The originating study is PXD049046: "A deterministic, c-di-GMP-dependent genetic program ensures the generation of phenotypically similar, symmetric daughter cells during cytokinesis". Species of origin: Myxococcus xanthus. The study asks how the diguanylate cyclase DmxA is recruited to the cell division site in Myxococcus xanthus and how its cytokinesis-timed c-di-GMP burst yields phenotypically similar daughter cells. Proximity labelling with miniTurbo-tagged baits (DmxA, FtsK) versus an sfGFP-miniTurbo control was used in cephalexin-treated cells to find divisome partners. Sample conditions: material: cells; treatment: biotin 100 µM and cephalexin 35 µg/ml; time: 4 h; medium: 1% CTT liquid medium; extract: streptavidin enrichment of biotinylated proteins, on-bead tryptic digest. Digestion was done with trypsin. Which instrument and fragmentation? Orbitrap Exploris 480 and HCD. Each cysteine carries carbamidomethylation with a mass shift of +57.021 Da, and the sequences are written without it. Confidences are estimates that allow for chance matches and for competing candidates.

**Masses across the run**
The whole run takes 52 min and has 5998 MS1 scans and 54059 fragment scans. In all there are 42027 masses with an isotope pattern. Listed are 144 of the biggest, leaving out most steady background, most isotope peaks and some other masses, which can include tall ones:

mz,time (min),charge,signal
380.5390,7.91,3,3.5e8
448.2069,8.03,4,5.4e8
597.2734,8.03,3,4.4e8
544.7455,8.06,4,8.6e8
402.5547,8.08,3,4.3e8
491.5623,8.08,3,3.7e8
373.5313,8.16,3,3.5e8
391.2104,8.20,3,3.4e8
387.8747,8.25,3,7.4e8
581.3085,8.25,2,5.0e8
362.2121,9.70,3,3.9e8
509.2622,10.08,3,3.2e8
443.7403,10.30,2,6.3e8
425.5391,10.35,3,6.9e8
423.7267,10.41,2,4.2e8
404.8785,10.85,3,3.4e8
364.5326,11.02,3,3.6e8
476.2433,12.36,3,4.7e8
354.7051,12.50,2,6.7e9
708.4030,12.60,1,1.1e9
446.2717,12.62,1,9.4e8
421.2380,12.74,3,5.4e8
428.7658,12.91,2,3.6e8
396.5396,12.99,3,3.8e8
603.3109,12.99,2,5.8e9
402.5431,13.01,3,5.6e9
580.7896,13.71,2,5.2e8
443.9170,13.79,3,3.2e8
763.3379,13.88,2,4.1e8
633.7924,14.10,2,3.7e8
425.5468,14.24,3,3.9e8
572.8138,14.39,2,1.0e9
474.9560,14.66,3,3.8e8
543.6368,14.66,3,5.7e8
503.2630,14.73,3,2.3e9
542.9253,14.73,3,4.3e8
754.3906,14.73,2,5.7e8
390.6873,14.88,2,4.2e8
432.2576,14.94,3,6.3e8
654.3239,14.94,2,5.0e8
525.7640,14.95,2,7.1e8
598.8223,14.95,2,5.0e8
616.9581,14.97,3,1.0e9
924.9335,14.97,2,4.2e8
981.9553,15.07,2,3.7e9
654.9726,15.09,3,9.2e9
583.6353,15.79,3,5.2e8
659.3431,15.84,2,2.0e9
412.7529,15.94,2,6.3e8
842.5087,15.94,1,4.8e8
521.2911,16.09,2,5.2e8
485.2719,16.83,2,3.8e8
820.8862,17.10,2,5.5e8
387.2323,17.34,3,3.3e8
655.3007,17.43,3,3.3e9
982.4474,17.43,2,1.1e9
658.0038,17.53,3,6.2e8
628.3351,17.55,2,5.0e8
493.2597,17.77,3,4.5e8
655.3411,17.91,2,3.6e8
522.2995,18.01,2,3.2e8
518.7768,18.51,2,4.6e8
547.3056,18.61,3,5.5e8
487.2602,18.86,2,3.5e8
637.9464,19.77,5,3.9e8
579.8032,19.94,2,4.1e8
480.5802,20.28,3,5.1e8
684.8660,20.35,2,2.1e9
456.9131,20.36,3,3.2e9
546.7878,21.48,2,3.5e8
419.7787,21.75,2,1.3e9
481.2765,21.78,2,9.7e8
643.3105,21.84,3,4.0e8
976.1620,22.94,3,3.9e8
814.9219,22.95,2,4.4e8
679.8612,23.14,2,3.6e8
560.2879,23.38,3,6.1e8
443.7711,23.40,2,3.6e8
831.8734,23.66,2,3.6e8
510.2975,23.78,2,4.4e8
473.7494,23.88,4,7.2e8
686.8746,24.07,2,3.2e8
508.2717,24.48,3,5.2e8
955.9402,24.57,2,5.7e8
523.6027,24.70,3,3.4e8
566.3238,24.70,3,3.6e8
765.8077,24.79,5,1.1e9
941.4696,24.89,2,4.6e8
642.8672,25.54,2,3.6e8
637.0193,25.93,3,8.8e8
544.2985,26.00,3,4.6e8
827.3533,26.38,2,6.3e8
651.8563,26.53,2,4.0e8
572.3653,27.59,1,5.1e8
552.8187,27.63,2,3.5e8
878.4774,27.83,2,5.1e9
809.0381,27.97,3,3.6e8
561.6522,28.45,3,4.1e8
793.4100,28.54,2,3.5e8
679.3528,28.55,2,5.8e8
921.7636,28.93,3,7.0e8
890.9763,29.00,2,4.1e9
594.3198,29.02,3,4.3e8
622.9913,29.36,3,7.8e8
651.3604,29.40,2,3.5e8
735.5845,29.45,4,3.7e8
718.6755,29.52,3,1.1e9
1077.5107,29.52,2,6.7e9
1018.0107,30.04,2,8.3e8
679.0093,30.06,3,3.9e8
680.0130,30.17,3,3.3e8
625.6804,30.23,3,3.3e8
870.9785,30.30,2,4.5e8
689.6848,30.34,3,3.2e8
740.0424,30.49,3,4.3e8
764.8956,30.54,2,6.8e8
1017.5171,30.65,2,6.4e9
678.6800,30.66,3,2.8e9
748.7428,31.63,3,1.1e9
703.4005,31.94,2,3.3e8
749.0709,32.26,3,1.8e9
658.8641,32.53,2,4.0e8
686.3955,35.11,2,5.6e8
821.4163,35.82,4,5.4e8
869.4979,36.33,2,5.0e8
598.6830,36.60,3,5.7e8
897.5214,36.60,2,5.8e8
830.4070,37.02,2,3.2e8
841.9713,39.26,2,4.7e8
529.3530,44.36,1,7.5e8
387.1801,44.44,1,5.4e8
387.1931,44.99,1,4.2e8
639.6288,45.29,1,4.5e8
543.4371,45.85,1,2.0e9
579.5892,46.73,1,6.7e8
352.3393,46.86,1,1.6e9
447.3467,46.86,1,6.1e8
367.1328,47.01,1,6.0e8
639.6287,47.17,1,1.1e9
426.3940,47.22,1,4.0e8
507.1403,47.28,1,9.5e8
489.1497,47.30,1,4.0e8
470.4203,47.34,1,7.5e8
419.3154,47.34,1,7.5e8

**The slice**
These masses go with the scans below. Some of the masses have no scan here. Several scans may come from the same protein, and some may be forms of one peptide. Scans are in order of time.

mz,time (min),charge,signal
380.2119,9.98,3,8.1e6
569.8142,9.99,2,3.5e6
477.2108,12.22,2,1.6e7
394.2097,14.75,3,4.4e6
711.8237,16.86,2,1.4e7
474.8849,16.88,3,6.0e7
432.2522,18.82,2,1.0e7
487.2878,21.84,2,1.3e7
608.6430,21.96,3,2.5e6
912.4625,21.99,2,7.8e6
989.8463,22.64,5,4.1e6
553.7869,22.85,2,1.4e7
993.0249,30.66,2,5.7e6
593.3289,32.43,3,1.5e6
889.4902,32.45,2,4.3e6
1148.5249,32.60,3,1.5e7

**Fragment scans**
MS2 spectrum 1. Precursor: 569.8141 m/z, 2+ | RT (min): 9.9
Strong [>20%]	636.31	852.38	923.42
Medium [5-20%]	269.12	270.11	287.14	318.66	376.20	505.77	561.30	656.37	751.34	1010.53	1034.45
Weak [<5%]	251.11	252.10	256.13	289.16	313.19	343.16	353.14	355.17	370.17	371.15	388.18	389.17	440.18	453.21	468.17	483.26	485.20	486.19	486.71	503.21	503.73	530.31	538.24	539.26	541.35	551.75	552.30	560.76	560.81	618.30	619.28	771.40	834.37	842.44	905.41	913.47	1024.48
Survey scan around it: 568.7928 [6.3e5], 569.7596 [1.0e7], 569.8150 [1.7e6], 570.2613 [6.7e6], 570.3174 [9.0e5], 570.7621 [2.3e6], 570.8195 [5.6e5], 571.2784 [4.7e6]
ID: KPAADPAVVDR - very likely
Explained peaks: 656.37 y(6); 771.40 y(7); 842.44 y(8); 913.47 y(9); 1010.53 y(10); 505.77 y(10)(2+); 483.26 b(5); 560.81 parent-H2O(2+); 561.30 parent-NH3(2+)
Looks chimeric with: NTATDPYSGGR (2+, m/z 569.76): 287.14 b(3); 289.16 y(3); 376.20 y(4); 388.18 b(4); 503.21 b(5); 539.26 y(5); 636.31 y(6); 751.34 y(7); 852.38 y(8); 923.42 y(9)

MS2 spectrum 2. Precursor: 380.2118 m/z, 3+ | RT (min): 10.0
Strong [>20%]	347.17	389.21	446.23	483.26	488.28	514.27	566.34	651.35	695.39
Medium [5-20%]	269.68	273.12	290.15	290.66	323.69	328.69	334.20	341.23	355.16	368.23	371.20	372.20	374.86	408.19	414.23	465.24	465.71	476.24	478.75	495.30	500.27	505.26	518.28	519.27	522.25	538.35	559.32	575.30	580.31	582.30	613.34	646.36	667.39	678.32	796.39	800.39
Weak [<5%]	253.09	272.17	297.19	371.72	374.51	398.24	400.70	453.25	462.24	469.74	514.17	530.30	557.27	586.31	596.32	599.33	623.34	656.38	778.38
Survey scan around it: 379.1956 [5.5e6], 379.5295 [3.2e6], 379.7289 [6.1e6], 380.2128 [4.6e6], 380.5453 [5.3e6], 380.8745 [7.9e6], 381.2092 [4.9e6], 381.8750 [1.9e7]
ID: KPAADPAVVDR - near certain
Explained peaks: 290.15 y(2); 389.21 y(3); 488.28 y(4); 559.32 y(5); 656.38 y(6); 328.69 y(6)(2+); 297.19 b(3); 368.23 b(4); 483.26 b(5); 580.31 b(6); 290.66 b(6)(2+); 651.35 b(7); 273.12 y(2)-NH3; 371.20 y(3)-H2O; 465.24 b(5)-H2O; 355.16 int(PAAD)

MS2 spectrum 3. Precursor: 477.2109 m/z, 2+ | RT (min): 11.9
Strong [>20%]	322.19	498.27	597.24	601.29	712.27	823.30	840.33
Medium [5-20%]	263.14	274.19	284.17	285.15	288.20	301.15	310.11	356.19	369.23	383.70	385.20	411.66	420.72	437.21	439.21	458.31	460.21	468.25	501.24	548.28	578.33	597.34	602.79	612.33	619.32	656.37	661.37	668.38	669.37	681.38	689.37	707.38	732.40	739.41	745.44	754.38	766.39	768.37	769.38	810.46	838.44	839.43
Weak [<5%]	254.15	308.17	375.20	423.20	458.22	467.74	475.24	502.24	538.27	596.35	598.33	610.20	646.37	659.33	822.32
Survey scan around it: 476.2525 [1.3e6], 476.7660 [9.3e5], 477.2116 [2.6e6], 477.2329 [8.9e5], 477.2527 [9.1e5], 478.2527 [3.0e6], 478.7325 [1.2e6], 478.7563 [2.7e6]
ID: LQDCDFR - near certain
Explained peaks: 322.19 y(2); 437.21 y(3); 597.24 y(4); 712.27 y(5); 840.33 y(6); 822.32 y(6)-H2O; 823.30 y(6)-NH3; 411.66 y(6)-H2O(2+)
Looks chimeric with: AAAAAVPPER (2+, m/z 476.76): 285.15 b(4); 356.19 b(5); 498.27 y(4); 668.38 y(6); 739.41 y(7)

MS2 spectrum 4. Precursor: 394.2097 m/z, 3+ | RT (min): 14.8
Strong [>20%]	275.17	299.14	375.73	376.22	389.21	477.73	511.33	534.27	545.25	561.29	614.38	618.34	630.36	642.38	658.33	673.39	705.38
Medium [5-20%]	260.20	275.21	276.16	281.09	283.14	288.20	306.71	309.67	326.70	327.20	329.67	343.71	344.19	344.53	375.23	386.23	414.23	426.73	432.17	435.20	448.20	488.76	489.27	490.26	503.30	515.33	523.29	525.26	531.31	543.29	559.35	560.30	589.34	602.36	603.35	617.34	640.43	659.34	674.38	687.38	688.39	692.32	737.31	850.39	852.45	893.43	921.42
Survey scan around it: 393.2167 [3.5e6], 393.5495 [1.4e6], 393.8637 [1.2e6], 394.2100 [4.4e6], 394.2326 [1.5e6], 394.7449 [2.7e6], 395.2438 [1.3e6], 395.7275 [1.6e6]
ID: LLRCDFTGAK - near certain
Explained peaks: 275.17 y(3); 376.22 y(4); 523.29 y(5); 477.73 y(8)(2+); 534.27 y(9)(2+); 658.33 b(5); 329.67 b(5)(2+); 525.26 y(9)-H2O(2+); 432.17 int(RCD); 545.25 int(LRCD)

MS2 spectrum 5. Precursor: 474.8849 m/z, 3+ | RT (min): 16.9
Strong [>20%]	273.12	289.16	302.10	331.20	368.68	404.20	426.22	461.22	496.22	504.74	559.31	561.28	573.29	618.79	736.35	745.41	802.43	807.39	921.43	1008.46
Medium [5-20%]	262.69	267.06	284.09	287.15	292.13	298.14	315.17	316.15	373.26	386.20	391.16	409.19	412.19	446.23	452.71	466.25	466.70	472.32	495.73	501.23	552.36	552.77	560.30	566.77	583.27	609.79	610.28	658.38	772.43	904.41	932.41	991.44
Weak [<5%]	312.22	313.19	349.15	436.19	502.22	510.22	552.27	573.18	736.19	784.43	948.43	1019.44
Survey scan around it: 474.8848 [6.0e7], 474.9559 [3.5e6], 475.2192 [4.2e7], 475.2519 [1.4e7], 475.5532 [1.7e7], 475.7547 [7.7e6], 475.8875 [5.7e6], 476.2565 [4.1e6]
ID: DADLSNAYFHGGR - near certain
Explained peaks: 289.16 y(3); 426.22 y(4); 573.29 y(5); 287.15 y(5)(2+); 736.35 y(6); 368.68 y(6)(2+); 807.39 y(7); 404.20 y(7)(2+); 921.43 y(8); 461.22 y(8)(2+); 1008.46 y(9); 504.74 y(9)(2+); 561.28 y(10)(2+); 618.79 y(11)(2+); 302.10 b(3); 409.19 y(4)-NH3; 904.41 y(8)-NH3; 452.71 y(8)-NH3(2+); 991.44 y(9)-NH3; 495.73 y(9)-H2O(2+); 496.22 y(9)-NH3(2+); 552.27 y(10)-H2O(2+); 552.77 y(10)-NH3(2+); 609.79 y(11)-H2O(2+); 610.28 y(11)-NH3(2+); 284.09 b(3)-H2O; 273.12 int(SNA); 298.14 int(DLS-H2O); 315.17 int(LSN); 316.15 int(DLS); 349.15 int(NAY); 386.20 int(LSNA)
Looks chimeric with: FGSVLDPSK (2+, m/z 475.25): 292.13 b(3); 331.20 y(3); 446.23 y(4); 559.31 y(5); 658.38 y(6); 745.41 y(7); 802.43 y(8)

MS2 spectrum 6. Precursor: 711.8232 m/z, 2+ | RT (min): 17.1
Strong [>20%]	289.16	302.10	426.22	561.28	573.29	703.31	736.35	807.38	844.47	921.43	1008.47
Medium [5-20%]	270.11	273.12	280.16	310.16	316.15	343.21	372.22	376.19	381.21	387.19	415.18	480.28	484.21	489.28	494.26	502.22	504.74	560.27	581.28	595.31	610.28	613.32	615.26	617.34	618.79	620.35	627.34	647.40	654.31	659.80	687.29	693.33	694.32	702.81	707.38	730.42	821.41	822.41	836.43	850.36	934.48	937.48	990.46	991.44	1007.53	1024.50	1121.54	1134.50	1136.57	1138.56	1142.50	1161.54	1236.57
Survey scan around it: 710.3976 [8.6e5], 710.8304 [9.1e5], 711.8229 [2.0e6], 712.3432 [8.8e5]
Same neutral mass as scan 5, in a different charge state and at about the same time. Shared peaks include that scan's y(5), y(6), y(7), y(8), y(9), y(9)(2+), y(10)(2+) and y(11)(2+).
ID: DADLSNAYFHGGR - near certain
Explained peaks: 289.16 y(3); 426.22 y(4); 573.29 y(5); 736.35 y(6); 807.38 y(7); 921.43 y(8); 1008.47 y(9); 504.74 y(9)(2+); 1121.54 y(10); 561.28 y(10)(2+); 1236.57 y(11); 618.79 y(11)(2+); 654.31 y(12)(2+); 302.10 b(3); 415.18 b(4); 502.22 b(5); 687.29 b(7); 850.36 b(8); 990.46 y(9)-H2O; 991.44 y(9)-NH3; 610.28 y(11)-NH3(2+); 484.21 b(5)-H2O; 387.19 a(4); 702.81 parent-H2O(2+); 703.31 parent-NH3(2+); 273.12 int(SNA); 316.15 int(DLS)

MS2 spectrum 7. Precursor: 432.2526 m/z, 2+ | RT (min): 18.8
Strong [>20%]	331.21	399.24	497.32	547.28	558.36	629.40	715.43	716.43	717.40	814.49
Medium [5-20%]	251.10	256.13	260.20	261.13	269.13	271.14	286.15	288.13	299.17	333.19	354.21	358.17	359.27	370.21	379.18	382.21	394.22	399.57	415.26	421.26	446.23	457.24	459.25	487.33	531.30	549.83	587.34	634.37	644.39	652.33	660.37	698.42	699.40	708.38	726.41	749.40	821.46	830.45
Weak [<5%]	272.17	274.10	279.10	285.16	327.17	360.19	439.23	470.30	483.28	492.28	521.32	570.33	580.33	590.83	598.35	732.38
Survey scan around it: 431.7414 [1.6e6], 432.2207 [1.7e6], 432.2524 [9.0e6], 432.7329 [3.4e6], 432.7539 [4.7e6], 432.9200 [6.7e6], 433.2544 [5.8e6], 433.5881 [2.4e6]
ID: FSAAQVLK - near certain
Explained peaks: 260.20 y(2); 359.27 y(3); 487.33 y(4); 558.36 y(5); 629.40 y(6); 716.43 y(7); 717.40 b(7); 470.30 y(4)-NH3; 698.42 y(7)-H2O; 699.40 y(7)-NH3; 288.13 b(3)-H2O; 271.14 int(AAQ); 299.17 int(AQV); 358.17 int(SAAQ); 370.21 int(AAQV)
Looks chimeric with: TPGNIVAIRPMK (3+, m/z 432.92): 256.13 b(3); 644.39 y(5); 715.43 y(6); 814.49 y(7)

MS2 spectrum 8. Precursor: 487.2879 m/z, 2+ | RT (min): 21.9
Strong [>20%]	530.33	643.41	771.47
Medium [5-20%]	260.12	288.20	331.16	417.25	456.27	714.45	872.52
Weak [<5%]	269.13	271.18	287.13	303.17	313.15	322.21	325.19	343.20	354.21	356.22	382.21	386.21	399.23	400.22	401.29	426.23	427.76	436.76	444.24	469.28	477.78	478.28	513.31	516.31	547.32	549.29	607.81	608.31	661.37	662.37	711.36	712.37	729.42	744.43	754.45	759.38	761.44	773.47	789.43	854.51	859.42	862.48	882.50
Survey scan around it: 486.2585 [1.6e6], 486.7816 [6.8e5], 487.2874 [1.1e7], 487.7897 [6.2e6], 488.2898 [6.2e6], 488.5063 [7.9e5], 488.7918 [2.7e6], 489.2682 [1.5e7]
ID: TTGALLELR - near certain
Explained peaks: 288.20 y(2); 417.25 y(3); 530.33 y(4); 643.41 y(5); 322.21 y(5)(2+); 714.45 y(6); 771.47 y(7); 872.52 y(8); 436.76 y(8)(2+); 260.12 b(3); 331.16 b(4); 444.24 b(5); 271.18 y(2)-NH3; 399.23 y(3)-H2O; 400.22 y(3)-NH3; 513.31 y(4)-NH3; 754.45 y(7)-NH3; 854.51 y(8)-H2O; 427.76 y(8)-H2O(2+); 313.15 b(4)-H2O; 426.23 b(5)-H2O; 303.17 a(4); 478.28 parent-H2O(2+); 343.20 int(TGAL); 356.22 int(LLE)

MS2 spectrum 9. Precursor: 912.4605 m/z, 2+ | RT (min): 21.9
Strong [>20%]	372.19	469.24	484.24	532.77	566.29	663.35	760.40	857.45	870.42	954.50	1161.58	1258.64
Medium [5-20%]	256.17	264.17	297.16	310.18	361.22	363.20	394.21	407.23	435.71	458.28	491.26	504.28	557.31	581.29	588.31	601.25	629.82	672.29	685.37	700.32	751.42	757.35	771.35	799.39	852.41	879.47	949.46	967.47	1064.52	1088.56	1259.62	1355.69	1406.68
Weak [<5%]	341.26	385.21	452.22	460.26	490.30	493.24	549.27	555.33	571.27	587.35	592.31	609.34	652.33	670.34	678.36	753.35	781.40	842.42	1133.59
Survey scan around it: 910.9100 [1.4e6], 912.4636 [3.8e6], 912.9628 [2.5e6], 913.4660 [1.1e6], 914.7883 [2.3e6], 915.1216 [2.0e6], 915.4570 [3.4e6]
ID: VVGLDGEEAPPPPPPPAQG - near certain
Explained peaks: 372.19 y(4); 469.24 y(5); 566.29 y(6); 663.35 y(7); 760.40 y(8); 857.45 y(9); 954.50 y(10); 256.17 b(3); 670.34 b(7); 799.39 b(8); 870.42 b(9); 967.47 b(10); 1161.58 b(12); 1258.64 b(13); 1355.69 b(14); 452.22 y(5)-NH3; 549.27 y(6)-NH3; 652.33 b(7)-H2O; 852.41 b(9)-H2O; 949.46 b(10)-H2O; 842.42 a(9); 1133.59 a(12); 297.16 int(PAQ); 363.20 int(APPP); 385.21 int(VGLD); 394.21 int(PPAQ); 460.26 int(PPPPA); 491.26 int(PPPAQ); 557.31 int(PPPPPA); 588.31 int(PPPPAQ)

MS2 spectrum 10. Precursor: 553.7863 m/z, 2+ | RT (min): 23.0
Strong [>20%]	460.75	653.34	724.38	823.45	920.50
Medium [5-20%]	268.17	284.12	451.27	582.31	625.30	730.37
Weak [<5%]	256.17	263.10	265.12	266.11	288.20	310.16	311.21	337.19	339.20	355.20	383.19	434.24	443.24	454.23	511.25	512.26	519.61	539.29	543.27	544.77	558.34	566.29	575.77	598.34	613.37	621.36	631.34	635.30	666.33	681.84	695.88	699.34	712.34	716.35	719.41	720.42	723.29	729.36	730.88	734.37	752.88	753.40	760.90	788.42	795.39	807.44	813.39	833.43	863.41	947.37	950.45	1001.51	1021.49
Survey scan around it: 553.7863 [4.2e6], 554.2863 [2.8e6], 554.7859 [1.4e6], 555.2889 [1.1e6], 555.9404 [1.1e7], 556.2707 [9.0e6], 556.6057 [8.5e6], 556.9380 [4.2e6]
ID: DAPVAAMYLR - near certain
Explained peaks: 288.20 y(2); 451.27 y(3); 582.31 y(4); 653.34 y(5); 724.38 y(6); 823.45 y(7); 920.50 y(8); 460.75 y(8)(2+); 284.12 b(3); 383.19 b(4); 454.23 b(5); 434.24 y(3)-NH3; 266.11 b(3)-H2O; 355.20 a(4); 268.17 int(APV); 339.20 int(APVA)

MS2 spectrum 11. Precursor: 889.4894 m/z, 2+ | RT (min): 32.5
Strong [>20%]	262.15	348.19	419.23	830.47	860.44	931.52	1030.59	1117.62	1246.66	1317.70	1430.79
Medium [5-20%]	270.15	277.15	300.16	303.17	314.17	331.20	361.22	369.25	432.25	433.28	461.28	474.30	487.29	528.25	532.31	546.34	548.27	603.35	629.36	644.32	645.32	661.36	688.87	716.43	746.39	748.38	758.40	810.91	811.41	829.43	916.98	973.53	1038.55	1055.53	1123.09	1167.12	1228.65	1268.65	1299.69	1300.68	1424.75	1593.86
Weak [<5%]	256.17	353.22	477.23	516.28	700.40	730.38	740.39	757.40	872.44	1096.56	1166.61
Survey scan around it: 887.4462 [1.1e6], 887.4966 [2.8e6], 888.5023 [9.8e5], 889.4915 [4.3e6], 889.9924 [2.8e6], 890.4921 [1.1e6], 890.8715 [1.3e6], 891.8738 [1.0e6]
ID: LAYLAESVTNLELVSR - near certain
Explained peaks: 262.15 y(2); 361.22 y(3); 474.30 y(4); 603.35 y(5); 716.43 y(6); 830.47 y(7); 931.52 y(8); 1030.59 y(9); 1117.62 y(10); 1246.66 y(11); 1317.70 y(12); 1430.79 y(13); 1593.86 y(14); 348.19 b(3); 461.28 b(4); 532.31 b(5); 661.36 b(6); 748.38 b(7); 1228.65 y(11)-H2O; 1299.69 y(12)-H2O; 1300.68 y(12)-NH3; 730.38 b(7)-H2O; 433.28 a(4); 277.15 int(YL); 314.17 int(LAE); 419.23 int(AYLA); 477.23 int(YLAE)

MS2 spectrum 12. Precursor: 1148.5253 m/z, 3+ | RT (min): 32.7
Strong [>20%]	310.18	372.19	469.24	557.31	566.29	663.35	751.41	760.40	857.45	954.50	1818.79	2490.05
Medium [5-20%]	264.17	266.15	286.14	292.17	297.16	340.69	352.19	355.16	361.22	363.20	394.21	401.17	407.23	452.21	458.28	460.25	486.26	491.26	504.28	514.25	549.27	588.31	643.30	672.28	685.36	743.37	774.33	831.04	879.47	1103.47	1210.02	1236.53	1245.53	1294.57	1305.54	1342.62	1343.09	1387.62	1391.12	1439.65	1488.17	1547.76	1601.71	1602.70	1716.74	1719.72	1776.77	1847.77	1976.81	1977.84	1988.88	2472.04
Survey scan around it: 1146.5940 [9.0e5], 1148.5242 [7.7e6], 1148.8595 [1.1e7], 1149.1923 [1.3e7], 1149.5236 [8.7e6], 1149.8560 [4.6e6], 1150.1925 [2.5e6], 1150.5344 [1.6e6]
Relative to scan 9, this peptide measures about 1619.65 Da heavier. Recurring here: that scan's y(4), y(5), y(6), y(7), y(8), y(9) and y(10). Shifted by that mass: scan 9's b(9) to 2490.05 (b(23) here).
ID: GLDDIEMDDVDMDRVVGLDGEEAPPPPPPPAQG - near certain
Explained peaks: 372.19 y(4); 469.24 y(5); 566.29 y(6); 663.35 y(7); 760.40 y(8); 857.45 y(9); 954.50 y(10); 286.14 b(3); 401.17 b(4); 514.25 b(5); 643.30 b(6); 774.33 b(7); 1719.72 b(15); 1818.79 b(16); 1988.88 b(18); 1210.02 b(22)(2+); 2490.05 b(23); 1245.53 b(23)(2+); 1391.12 b(26)(2+); 1439.65 b(27)(2+); 1488.17 b(28)(2+); 355.16 y(4)-NH3; 452.21 y(5)-NH3; 549.27 y(6)-NH3; 743.37 y(8)-NH3; 2472.04 b(23)-H2O; 1236.53 b(23)-H2O(2+); 266.15 int(APP); 292.17 int(PPP); 297.16 int(PAQ); 363.20 int(APPP); 394.21 int(PPAQ); 460.25 int(PPPPA); 491.26 int(PPPAQ); 557.31 int(PPPPPA); 588.31 int(PPPPAQ)

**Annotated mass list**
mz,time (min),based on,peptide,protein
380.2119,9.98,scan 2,KPAADPAVVDR,Pentapeptide repeat protein (Q1CZX3)
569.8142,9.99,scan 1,KPAADPAVVDR,Pentapeptide repeat protein (Q1CZX3)
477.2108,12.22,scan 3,LQDCDFR,Pentapeptide repeat protein (Q1CZX3)
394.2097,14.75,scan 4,LLRCDFTGAK,Pentapeptide repeat protein (Q1CZX3)
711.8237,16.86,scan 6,DADLSNAYFHGGR,Pentapeptide repeat protein (Q1CZX3)
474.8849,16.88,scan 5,DADLSNAYFHGGR,Pentapeptide repeat protein (Q1CZX3)
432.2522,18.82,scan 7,FSAAQVLK,Pentapeptide repeat protein (Q1CZX3)
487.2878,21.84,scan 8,TTGALLELR,Pentapeptide repeat protein (Q1CZX3)
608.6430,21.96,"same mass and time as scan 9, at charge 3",VVGLDGEEAPPPPPPPAQG,Pentapeptide repeat protein (Q1CZX3)
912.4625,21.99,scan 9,VVGLDGEEAPPPPPPPAQG,Pentapeptide repeat protein (Q1CZX3)
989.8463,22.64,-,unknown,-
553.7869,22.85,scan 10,DAPVAAMYLR,Pentapeptide repeat protein (Q1CZX3)
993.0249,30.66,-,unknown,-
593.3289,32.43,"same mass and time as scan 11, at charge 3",LAYLAESVTNLELVSR,Pentapeptide repeat protein (Q1CZX3)
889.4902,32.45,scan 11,LAYLAESVTNLELVSR,Pentapeptide repeat protein (Q1CZX3)
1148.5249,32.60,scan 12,GLDDIEMDDVDMDRVVGLDGEEAPPPPPPPAQG,Pentapeptide repeat protein (Q1CZX3)

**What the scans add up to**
- Scans 1, 2, 3, 4, 5, 6, 7, 8, 9, 10, 11 and 12: 10 peptides of Pentapeptide repeat protein (MXAN_5913, Q1CZX3). These scans cover residues 82-101, 115-157, 250-260, 271-280, 290-297, 317-325 and 405-420 of its 502 residues.